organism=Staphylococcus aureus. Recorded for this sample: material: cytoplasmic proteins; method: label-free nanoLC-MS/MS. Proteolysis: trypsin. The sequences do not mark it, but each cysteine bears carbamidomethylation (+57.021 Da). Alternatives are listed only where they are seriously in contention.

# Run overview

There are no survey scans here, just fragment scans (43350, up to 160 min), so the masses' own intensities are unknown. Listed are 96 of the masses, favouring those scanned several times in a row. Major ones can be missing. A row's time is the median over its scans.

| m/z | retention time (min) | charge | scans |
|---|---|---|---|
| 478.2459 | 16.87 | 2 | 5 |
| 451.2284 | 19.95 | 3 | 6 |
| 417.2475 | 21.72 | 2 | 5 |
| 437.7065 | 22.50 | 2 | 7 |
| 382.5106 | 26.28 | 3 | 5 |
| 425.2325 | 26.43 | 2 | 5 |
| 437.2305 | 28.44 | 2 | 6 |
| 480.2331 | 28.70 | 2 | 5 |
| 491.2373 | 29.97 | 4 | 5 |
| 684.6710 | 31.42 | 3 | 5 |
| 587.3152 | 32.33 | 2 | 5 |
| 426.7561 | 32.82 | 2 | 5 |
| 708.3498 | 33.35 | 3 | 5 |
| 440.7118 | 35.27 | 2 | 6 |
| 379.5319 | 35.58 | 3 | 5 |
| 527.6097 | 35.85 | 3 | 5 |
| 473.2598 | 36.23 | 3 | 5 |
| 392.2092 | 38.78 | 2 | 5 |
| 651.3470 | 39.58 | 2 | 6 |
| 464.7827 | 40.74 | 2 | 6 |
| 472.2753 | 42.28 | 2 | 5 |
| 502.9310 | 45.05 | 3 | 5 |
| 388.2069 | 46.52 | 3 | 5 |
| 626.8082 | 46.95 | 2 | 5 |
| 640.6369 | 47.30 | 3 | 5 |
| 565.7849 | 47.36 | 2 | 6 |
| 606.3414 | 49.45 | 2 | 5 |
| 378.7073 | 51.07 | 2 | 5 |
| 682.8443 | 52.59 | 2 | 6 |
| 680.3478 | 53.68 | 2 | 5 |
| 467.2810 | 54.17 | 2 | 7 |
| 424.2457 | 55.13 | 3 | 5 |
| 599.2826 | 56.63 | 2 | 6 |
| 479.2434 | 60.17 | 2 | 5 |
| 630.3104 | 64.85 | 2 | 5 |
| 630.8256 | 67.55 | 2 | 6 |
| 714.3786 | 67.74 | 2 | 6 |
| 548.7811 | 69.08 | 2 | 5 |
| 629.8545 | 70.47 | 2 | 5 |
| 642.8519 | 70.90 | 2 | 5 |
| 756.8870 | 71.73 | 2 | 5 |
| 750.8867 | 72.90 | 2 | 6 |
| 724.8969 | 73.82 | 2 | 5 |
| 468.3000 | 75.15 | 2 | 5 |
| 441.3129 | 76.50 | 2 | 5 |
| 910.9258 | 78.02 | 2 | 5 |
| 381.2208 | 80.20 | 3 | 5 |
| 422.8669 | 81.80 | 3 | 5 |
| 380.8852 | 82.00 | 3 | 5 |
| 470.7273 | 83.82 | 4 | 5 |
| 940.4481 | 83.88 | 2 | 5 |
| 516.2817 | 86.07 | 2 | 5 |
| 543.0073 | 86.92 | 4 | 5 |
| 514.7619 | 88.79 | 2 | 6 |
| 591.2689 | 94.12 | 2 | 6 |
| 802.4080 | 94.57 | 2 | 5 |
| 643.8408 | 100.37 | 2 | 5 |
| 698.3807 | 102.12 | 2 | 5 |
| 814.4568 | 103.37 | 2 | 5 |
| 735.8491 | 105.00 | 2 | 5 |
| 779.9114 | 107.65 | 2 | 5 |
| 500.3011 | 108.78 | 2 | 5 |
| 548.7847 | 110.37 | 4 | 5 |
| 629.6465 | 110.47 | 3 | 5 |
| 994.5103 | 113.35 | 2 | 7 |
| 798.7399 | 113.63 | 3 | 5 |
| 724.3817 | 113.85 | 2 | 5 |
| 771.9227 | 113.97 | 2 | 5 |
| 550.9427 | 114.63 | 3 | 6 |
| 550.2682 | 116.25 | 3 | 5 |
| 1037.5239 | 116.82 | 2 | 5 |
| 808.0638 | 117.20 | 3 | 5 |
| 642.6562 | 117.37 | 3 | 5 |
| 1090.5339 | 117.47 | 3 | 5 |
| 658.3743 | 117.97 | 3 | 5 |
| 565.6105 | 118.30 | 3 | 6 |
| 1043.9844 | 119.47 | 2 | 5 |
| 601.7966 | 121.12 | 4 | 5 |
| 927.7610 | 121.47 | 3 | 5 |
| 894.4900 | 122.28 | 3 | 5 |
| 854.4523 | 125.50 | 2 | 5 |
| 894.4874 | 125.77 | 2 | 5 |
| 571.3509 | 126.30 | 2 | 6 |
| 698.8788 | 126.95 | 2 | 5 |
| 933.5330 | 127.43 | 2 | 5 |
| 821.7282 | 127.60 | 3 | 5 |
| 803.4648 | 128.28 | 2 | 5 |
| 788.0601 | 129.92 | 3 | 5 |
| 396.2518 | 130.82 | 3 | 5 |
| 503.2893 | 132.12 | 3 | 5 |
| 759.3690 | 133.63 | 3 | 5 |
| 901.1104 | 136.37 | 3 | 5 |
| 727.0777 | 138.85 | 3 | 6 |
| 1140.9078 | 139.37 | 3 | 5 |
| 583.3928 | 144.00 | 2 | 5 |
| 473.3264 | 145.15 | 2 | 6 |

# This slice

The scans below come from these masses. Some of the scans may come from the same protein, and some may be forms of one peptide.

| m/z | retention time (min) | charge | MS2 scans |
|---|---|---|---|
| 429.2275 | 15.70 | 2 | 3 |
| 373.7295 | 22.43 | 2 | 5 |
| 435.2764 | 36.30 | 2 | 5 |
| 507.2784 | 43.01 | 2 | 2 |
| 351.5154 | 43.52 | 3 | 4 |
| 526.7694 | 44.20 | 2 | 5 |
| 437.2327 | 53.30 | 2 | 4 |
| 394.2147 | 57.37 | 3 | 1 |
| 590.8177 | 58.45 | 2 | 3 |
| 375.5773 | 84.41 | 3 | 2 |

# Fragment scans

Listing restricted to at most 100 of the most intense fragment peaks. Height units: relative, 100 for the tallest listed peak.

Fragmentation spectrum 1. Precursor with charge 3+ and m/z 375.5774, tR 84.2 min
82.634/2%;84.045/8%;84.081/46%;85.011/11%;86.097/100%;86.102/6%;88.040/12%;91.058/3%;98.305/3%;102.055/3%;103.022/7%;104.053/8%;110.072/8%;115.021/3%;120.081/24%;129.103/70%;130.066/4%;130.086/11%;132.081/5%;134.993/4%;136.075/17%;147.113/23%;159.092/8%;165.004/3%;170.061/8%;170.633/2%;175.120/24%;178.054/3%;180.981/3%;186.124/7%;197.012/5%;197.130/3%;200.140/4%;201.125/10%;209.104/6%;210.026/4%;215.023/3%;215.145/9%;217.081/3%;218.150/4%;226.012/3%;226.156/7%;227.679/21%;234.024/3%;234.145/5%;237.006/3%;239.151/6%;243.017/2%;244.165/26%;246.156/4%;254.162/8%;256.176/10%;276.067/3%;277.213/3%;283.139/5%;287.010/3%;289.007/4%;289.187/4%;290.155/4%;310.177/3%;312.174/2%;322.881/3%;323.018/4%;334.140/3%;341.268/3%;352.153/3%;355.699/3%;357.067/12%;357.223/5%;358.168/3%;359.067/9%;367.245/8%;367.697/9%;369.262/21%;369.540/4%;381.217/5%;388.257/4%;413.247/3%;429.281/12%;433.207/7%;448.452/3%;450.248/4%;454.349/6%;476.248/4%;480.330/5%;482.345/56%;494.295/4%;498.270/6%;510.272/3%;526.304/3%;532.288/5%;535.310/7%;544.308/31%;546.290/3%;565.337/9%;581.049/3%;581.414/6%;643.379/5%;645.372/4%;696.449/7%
Matches: {"VRILVDGKPK": "99%"}
From: Large ribosomal subunit protein bL28 (rpmB, P66152)
Explained peaks:
- 86.097: Imm-L/I
- 129.103: y1-H2O
- 482.345: b4
- 84.081: Imm-K-NH3
- 544.308: y5
- 244.165: y2
- 120.081: b2-NH3++
- 147.113: y1
- 369.262: b3
- 429.281: y4
- 88.040: Imm-D
- 130.086: y1-NH3
- 256.176: b2
- 215.145: y4++
- 226.156: y2-H2O
- 696.449: b6
- 454.349: a4
- 581.414: b5
- 239.151: b2-NH3
- 643.379: y6
- 526.304: y5-H2O
- 341.268: a3

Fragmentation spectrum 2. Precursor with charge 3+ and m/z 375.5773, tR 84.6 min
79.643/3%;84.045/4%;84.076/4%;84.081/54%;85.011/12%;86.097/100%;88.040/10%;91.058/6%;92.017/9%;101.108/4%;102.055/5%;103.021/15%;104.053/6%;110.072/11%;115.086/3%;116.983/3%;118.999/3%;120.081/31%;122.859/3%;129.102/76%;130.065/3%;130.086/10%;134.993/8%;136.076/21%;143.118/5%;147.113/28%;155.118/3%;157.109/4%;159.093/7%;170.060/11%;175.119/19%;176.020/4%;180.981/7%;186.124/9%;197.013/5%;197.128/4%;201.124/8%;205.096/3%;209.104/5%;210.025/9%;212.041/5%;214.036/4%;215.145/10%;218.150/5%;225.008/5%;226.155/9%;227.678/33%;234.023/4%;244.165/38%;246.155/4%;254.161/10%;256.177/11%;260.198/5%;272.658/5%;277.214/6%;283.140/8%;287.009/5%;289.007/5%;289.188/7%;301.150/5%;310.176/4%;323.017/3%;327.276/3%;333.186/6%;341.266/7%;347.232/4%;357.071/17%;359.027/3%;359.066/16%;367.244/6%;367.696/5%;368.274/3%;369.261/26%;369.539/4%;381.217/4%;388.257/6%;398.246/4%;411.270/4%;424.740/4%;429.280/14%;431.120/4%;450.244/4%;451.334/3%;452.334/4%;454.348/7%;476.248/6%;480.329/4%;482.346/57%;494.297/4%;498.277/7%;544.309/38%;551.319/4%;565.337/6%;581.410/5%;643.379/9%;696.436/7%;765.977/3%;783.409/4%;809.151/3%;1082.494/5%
The same precursor as scan 1 and at about the same time. The peaks in common include that scan's b5, b6, y1, y2, y4, y4++, y5 and y6.
Matches: {"VRILVDGKPK": "99%"}
From: Large ribosomal subunit protein bL28 (rpmB, P66152)
Explained peaks:
- 86.097: Imm-L/I
- 129.102: y1-H2O
- 482.346: b4
- 84.081: Imm-K-NH3
- 244.165: y2
- 544.309: y5
- 120.081: b2-NH3++
- 147.113: y1
- 369.261: b3
- 429.280: y4
- 256.177: b2
- 215.145: y4++
- 130.086: y1-NH3
- 88.040: Imm-D
- 643.379: y6
- 226.155: y2-H2O
- 454.348: a4
- 341.266: a3
- 696.436: b6
- 581.410: b5
- 301.150: int. DGK
- 272.658: y5++
- 101.108: Imm-K
- 411.270: y4-H2O

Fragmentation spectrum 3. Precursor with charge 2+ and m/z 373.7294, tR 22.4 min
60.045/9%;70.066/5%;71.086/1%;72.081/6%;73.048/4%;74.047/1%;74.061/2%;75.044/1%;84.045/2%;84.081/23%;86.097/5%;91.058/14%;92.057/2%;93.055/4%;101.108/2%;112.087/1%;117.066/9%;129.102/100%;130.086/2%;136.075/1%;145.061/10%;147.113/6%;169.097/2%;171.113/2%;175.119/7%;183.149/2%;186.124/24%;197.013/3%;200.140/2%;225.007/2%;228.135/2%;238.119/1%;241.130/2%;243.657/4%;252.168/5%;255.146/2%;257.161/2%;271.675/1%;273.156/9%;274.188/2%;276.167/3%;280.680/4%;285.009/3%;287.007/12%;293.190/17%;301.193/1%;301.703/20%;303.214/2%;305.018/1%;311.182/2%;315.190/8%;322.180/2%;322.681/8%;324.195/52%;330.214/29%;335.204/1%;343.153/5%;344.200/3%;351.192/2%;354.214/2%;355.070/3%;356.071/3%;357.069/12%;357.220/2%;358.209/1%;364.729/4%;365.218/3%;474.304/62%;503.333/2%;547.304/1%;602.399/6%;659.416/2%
Matches: {"SGKVTRV": "99%"}
From: Large ribosomal subunit protein bL28 (rpmB, P66152)
Explained peaks:
- 474.304: y4
- 330.214: y6++
- 84.081: Imm-K-NH3
- 301.703: y5++
- 293.190: y5-NH3++
- 145.061: b2
- 60.045: a1
- 117.066: a2
- 273.156: b3
- 315.190: b6++
- 602.399: y5
- 72.081: Imm-V
- 364.729: p-H2O++
- 365.218: p-NH3++
- 354.214: b4-H2O
- 255.146: b3-H2O
- 257.161: y2-NH3
- 274.188: y2
- 101.108: Imm-K
- 74.061: Imm-T
- 228.135: b5-H2O++
- 659.416: y6
- 112.087: Imm-R-NH3
- 358.209: y3-NH3

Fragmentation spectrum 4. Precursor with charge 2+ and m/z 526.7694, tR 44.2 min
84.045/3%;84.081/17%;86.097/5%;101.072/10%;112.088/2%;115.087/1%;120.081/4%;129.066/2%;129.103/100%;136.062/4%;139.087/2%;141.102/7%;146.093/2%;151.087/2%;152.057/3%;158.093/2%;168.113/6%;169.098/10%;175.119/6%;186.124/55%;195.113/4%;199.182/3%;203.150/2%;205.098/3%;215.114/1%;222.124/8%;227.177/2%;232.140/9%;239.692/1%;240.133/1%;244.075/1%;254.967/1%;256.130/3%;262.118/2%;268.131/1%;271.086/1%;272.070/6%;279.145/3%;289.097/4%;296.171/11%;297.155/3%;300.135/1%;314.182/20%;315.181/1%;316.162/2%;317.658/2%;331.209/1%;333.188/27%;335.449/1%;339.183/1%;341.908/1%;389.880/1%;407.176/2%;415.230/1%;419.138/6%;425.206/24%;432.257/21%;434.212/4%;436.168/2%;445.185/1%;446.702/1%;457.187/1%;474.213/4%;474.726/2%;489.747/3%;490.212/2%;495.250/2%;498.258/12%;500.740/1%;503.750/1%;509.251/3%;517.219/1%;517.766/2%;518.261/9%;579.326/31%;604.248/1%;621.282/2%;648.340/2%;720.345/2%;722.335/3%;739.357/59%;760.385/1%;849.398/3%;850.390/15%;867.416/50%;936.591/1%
Matches: {"GKQCFVTGR": "99%"}
From: Large ribosomal subunit protein bL28 (rpmB, P66152)
Explained peaks:
- 739.357: y6
- 186.124: b2
- 867.416: y7
- 579.326: y5
- 333.188: y3
- 425.206: y7-H2O++
- 432.257: y4
- 314.182: b3
- 84.081: Imm-K-NH3
- 850.390: y7-NH3
- 498.258: y8++
- 296.171: b3-H2O
- 101.072: Imm-Q
- 169.098: b2-NH3
- 232.140: y2
- 518.261: p-NH3++
- 175.119: y1
- 168.113: b2-H2O
- 434.212: y7++
- 474.213: b4
- 289.097: int. QC
- 120.081: Imm-F
- 297.155: b3-NH3
- 84.045: Imm-Q-NH3
- 489.747: y8-NH3++
- 849.398: y7-H2O
- 722.335: y6-NH3
- 158.093: y1-NH3
- 316.162: y3-NH3
- 112.088: Imm-R-NH3
- 436.168: int. QCF
- 407.176: int. CFV
- 621.282: b5
- 720.345: b6
- 517.766: p-H2O++
- 415.230: y4-NH3
- 315.181: y3-H2O
- 457.187: b4-NH3
- 215.114: y2-NH3

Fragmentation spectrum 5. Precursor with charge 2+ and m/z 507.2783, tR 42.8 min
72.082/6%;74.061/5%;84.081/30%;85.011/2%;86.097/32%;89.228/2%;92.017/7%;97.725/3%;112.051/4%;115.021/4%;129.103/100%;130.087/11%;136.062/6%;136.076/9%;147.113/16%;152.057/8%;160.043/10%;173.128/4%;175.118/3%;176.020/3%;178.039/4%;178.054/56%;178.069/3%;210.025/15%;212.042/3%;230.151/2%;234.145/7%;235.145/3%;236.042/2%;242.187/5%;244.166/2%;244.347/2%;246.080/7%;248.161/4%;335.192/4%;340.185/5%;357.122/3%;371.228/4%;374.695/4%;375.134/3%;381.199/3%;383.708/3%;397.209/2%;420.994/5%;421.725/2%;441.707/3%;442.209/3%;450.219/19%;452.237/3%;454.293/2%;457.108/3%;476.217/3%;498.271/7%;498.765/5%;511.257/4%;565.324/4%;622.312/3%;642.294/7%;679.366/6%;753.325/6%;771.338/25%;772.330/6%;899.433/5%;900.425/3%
Matches: {"RSHALNSTK": "99%"}
From: Large ribosomal subunit protein bL28 (rpmB, P66152)
Explained peaks:
- 129.103: y1-H2O
- 86.097: Imm-L/I
- 84.081: Imm-K-NH3
- 147.113: y1
- 130.087: y1-NH3
- 498.271: p-H2O++
- 679.366: b6
- 340.185: b6++
- 498.765: p-NH3++
- 74.061: Imm-T
- 565.324: b5
- 335.192: y3
- 374.695: b7-H2O++
- 248.161: y2
- 452.237: b4
- 383.708: b7++
- 381.199: b3
- 230.151: y2-H2O
Probable co-eluting peptide: IKEMNYSK (2+), giving y2 234.145, b2 242.187, b3 371.228, y3 397.209, y5 642.294, y6 771.338, y7 899.433

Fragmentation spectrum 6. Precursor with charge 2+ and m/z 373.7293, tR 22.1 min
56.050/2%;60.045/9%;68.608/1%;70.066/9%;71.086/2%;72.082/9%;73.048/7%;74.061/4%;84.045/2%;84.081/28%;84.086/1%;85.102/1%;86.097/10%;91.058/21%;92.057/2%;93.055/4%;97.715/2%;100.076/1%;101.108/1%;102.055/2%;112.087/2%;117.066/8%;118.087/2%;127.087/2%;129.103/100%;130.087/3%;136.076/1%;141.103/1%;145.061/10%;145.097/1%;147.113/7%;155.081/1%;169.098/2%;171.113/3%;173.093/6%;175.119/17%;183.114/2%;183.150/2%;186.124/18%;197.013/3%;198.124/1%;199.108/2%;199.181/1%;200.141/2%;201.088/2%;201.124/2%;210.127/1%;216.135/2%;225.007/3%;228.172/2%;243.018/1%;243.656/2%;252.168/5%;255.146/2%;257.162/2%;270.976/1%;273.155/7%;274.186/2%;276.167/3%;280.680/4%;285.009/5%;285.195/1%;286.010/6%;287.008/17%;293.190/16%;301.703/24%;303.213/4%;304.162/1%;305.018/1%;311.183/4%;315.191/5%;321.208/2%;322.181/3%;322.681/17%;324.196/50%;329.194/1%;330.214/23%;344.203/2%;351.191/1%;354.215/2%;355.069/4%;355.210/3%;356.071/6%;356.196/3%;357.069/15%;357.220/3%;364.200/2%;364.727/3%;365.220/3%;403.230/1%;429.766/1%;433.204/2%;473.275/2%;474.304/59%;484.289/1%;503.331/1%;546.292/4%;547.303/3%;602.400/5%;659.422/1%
Same precursor as scan 3 and at about the same time. Shared peaks include scan 3's b3, b6++, y2, y4, y5, y5++, y6 and y6++.
Matches: {"SGKVTRV": "95%"}
From: Large ribosomal subunit protein bL28 (rpmB, P66152)
Explained peaks:
- 474.304: y4
- 84.081: Imm-K-NH3
- 301.703: y5++
- 330.214: y6++
- 293.190: y5-NH3++
- 145.061: b2
- 60.045: a1
- 72.082: Imm-V
- 117.066: a2
- 273.155: b3
- 315.191: b6++
- 602.400: y5
- 74.061: Imm-T
- 365.220: p-NH3++
- 364.727: p-H2O++
- 357.220: y3-H2O
- 473.275: b5
- 354.215: b4-H2O
- 255.146: b3-H2O
- 112.087: Imm-R-NH3
- 118.087: y1
- 321.208: y6-H2O++
- 274.186: y2
- 257.162: y2-NH3
- 100.076: y1-H2O
- 659.422: y6
- 101.108: Imm-K

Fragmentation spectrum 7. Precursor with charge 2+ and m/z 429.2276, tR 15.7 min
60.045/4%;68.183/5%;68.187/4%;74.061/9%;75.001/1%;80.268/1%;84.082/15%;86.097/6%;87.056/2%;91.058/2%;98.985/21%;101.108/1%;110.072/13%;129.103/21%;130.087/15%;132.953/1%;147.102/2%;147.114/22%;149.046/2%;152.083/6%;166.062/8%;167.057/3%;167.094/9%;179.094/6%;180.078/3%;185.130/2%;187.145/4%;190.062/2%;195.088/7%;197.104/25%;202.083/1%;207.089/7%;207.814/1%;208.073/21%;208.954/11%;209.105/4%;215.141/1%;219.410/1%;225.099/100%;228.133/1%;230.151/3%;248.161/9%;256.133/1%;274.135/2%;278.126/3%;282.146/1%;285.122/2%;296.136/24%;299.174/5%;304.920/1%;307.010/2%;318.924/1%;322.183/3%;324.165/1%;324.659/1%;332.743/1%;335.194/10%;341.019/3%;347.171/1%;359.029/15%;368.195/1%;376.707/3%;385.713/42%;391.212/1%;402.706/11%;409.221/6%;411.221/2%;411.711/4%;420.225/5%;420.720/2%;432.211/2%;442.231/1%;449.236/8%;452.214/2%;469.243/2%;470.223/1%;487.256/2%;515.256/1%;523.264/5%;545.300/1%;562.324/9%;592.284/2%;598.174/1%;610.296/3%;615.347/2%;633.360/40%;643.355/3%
Compared with scan 5, the neutral mass is about 156.10 Da lighter. Shared peaks include that scan's y1, y2 and y3. Shifted by that mass: that scan's b3 to 225.099 (b2 here), b4 to 296.136 (b3 here), b5 to 409.221 (b4 here), b6 to 523.264 (b5 here).
Matches: {"SHALNSTK": "99%"}
From: Large ribosomal subunit protein bL28 (rpmB, P66152)
Explained peaks:
- 225.099: b2
- 385.713: y7++
- 633.360: y6
- 197.104: a2
- 296.136: b3
- 147.114: y1
- 129.103: y1-H2O
- 130.087: y1-NH3
- 84.082: Imm-K-NH3
- 110.072: Imm-H
- 335.194: y3
- 74.061: Imm-T
- 562.324: y5
- 248.161: y2
- 449.236: y4
- 207.089: b2-H2O
- 86.097: Imm-L/I
- 409.221: b4
- 523.264: b5
- 299.174: int. ALN
- 420.225: p-H2O++
- 209.105: int. HA
- 60.045: a1
- 610.296: b6
- 376.707: y7-H2O++
- 278.126: b3-H2O
- 230.151: y2-H2O
- 420.720: p-NH3++
- 185.130: int. AL
- 592.284: b6-H2O
- 615.347: y6-H2O
- 432.211: y4-NH3
- 87.056: Imm-N
- 347.171: b7-H2O++
- 228.133: int. LN
- 545.300: y5-NH3
- 391.212: b4-H2O
- 101.108: Imm-K
- 202.083: int. NS

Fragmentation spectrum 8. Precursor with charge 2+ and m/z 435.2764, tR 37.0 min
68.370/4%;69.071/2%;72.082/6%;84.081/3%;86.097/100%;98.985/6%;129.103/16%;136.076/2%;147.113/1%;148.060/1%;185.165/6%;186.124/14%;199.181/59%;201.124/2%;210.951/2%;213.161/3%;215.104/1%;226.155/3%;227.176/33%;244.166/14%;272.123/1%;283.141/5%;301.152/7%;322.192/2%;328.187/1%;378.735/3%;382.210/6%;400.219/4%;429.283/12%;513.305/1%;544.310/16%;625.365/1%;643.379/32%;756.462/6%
Relative to scan 2, this peptide measures about 255.17 Da lighter. Recurring here: scan 2's y1, y2, y4, y5 and y6. Shifted by that mass: that scan's b4 to 227.176 (b2 here).
Matches: {"ILVDGKPK": "99%"}
From: Large ribosomal subunit protein bL28 (rpmB, P66152)
Explained peaks:
- 86.097: Imm-L/I
- 199.181: a2
- 227.176: b2
- 643.379: y6
- 129.103: y1-H2O
- 544.310: y5
- 244.166: y2
- 186.124: int. GK
- 429.283: y4
- 301.152: int. DGK
- 756.462: y7
- 72.082: Imm-V
- 185.165: int. LV-CO
- 400.219: int. VDGK
- 378.735: y7++
- 226.155: y2-H2O
- 84.081: Imm-K-NH3
- 213.161: int. LV
- 322.192: y6++
- 625.365: y6-H2O
- 328.187: int. LVD
- 147.113: y1
- 272.123: int. VDG
- 215.104: int. VD

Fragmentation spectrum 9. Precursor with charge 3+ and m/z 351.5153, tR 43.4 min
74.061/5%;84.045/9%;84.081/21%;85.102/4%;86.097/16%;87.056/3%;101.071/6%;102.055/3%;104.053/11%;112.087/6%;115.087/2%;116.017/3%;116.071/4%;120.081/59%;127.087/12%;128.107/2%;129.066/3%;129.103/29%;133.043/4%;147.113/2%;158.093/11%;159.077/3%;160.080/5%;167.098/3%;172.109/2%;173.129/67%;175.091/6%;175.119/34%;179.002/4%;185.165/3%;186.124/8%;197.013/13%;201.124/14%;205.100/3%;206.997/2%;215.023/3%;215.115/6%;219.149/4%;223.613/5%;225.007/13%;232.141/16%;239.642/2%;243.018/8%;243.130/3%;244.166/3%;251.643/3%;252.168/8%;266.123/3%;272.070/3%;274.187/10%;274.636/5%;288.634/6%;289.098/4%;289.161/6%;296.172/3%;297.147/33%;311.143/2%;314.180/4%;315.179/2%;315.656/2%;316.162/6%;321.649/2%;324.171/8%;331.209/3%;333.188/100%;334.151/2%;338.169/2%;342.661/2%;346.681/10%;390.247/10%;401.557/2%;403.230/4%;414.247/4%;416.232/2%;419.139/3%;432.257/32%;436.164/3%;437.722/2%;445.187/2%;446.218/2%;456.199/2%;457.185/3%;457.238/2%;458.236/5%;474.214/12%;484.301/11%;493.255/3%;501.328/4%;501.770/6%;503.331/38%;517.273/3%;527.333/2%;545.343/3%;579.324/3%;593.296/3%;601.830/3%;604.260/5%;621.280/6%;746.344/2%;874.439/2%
Same neutral mass as scan 4, at another charge. Recurring here: that scan's b3, b4, b5, y1, y2, y3, y4 and y5.
Matches: {"GKQCFVTGR": "99%"}
From: Large ribosomal subunit protein bL28 (rpmB, P66152)
Explained peaks:
- 333.188: y3
- 120.081: Imm-F
- 175.119: y1
- 432.257: y4
- 84.081: Imm-K-NH3
- 232.141: y2
- 474.214: b4
- 158.093: y1-NH3
- 84.045: Imm-Q-NH3
- 186.124: b2
- 215.115: y2-NH3
- 621.280: b5
- 112.087: Imm-R-NH3
- 316.162: y3-NH3
- 101.071: Imm-Q
- 74.061: Imm-T
- 604.260: b5-NH3
- 133.043: Imm-C(cam)
- 414.247: y4-H2O
- 314.180: b3
- 457.185: b4-NH3
- 296.172: b3-H2O
- 167.098: y3++
- 579.324: y5
- 436.164: int. QCF
- 315.179: y3-H2O
- 446.218: a4
- 456.199: b4-H2O
- 311.143: b5++

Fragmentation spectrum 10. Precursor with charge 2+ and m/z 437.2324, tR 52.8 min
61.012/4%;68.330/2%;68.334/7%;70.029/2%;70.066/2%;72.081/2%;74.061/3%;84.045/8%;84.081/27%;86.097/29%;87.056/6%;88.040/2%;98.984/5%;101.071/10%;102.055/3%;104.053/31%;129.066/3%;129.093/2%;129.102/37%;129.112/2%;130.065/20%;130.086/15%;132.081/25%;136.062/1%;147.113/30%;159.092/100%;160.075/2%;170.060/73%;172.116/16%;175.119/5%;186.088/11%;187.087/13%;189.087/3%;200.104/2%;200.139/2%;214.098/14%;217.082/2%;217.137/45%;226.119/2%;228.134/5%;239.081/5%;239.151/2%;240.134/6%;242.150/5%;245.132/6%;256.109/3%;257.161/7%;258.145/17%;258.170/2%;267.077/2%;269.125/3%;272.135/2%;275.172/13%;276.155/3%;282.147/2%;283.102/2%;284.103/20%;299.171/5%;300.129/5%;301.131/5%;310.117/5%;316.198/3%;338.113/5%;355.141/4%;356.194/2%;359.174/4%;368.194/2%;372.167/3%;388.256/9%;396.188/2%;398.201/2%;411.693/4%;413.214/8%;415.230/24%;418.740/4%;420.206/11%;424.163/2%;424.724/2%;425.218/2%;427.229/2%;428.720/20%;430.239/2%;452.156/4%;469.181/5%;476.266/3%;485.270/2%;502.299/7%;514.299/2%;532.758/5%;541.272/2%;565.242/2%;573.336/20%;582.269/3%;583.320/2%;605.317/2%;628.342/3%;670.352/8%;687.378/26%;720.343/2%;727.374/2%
Matches: {"WNANLQK": "99%"}
From: Large ribosomal subunit protein bL28 (rpmB, P66152)
Explained peaks:
- 159.092: Imm-W
- 129.102: y1-H2O
- 147.113: y1
- 86.097: Imm-L/I
- 84.081: Imm-K-NH3
- 687.378: y6
- 428.720: p-NH3++
- 573.336: y5
- 284.103: b2-NH3
- 258.145: y2-NH3
- 130.086: y1-NH3
- 275.172: y2
- 101.071: Imm-Q
- 388.256: y3
- 84.045: Imm-Q-NH3
- 413.214: int. NANL
- 670.352: y6-NH3
- 502.299: y4
- 257.161: y2-H2O
- 87.056: Imm-N
- 301.131: b2
- 299.171: int. ANL
- 300.129: int. NAN
- 469.181: b4-NH3
- 355.141: b3-NH3
- 582.269: b5-NH3
- 372.167: b3
- 485.270: y4-NH3
- 356.194: int. NLQ
- 427.229: int. ANLQ

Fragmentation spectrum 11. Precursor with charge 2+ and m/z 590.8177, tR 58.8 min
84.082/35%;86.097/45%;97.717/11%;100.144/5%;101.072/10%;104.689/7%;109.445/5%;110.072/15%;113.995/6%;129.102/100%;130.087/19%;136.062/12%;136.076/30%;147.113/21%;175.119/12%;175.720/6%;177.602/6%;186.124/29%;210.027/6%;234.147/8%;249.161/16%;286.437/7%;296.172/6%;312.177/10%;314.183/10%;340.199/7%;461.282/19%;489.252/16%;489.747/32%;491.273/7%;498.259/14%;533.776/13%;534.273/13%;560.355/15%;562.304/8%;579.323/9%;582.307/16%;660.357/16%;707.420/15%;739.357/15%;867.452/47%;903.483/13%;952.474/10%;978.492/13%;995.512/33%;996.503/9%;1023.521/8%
Against scan 4, the neutral mass is about 128.10 Da heavier. Shared peaks include that scan's b2 and b3. Shifted by that mass: that scan's y3 to 461.282 (y4 here), y4 to 560.355 (y5 here), y5 to 707.420 (y6 here), y6 to 867.452 (y7 here), y7 to 995.512 (y8 here).
Matches: {"GKQCFVTGRK": "99%"}
From: Large ribosomal subunit protein bL28 (rpmB, P66152)
Explained peaks:
- 129.102: y1-H2O
- 867.452: y7
- 84.082: Imm-K-NH3
- 995.512: y8
- 489.747: y8-NH3++
- 186.124: b2
- 147.113: y1
- 130.087: y1-NH3
- 461.282: y4
- 489.252: y8-H2O++
- 582.307: p-NH3++
- 707.420: y6
- 560.355: y5
- 498.259: y8++
- 978.492: y8-NH3
- 101.072: Imm-Q
- 314.183: b3
- 562.304: y9++
- 296.172: b3-H2O

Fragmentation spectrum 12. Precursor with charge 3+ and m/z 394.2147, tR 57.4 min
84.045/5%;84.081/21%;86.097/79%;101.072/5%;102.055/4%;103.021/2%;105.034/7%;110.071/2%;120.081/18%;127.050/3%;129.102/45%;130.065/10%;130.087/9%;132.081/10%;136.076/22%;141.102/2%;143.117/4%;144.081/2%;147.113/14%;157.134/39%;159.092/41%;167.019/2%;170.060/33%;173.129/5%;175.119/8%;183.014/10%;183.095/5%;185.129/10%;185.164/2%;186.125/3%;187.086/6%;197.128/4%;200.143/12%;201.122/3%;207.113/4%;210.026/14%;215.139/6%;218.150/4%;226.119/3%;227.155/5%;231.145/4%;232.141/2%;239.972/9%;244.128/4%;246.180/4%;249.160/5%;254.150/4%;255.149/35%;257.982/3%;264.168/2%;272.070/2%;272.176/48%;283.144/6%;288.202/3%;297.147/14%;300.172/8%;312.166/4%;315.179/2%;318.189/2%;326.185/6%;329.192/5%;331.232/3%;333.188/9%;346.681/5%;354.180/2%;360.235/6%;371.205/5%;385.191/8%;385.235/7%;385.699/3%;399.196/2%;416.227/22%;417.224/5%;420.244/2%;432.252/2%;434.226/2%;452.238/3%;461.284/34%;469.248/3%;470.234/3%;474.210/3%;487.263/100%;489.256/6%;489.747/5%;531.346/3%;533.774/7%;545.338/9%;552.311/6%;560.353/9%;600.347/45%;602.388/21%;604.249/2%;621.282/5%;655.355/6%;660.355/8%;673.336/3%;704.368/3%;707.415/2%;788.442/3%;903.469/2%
The same neutral mass as scan 11, in a different charge state. The peaks in common include that scan's b2, y1, y4, y5 and y6.
Matches: {"GKQCFVTGRK": "90%"}
From: Large ribosomal subunit protein bL28 (rpmB, P66152)
Explained peaks:
- 129.102: y1-H2O
- 461.284: y4
- 84.081: Imm-K-NH3
- 120.081: Imm-F
- 147.113: y1
- 560.353: y5
- 130.087: y1-NH3
- 489.256: y8-H2O++
- 360.235: y3
- 101.072: Imm-Q
- 489.747: y8-NH3++
- 621.282: b5
- 84.045: Imm-Q-NH3
- 231.145: y4++
- 474.210: b4
- 186.125: b2
- 434.226: y7++
- 604.249: b5-NH3
- 707.415: y6
Probable co-eluting peptide: WLASGPR (2+), giving y1 175.119, b2 300.172, y3 329.192, b3 371.205, y4 416.227, y5 487.263, y6 600.347

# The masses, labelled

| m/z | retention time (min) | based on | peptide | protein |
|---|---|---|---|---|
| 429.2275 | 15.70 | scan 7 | SHALNSTK | rpmB |
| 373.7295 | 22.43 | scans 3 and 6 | SGKVTRV | rpmB |
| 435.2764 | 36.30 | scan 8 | ILVDGKPK | rpmB |
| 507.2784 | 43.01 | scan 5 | RSHALNSTK | rpmB |
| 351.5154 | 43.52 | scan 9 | GKQCFVTGR | rpmB |
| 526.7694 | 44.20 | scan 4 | GKQCFVTGR | rpmB |
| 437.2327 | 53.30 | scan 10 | WNANLQK | rpmB |
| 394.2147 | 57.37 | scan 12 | GKQCFVTGRK | rpmB |
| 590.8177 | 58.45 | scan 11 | GKQCFVTGRK | rpmB |
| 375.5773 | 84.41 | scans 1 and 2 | VRILVDGKPK | rpmB |

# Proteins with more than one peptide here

- Scans 1, 2, 3, 4, 5, 6, 7, 8, 9, 10, 11 and 12: 8 peptides of Large ribosomal subunit protein bL28 (rpmB, P66152). These scans cover residues 2-11, 18-26, 29-45 and 56-62 of its 62 residues.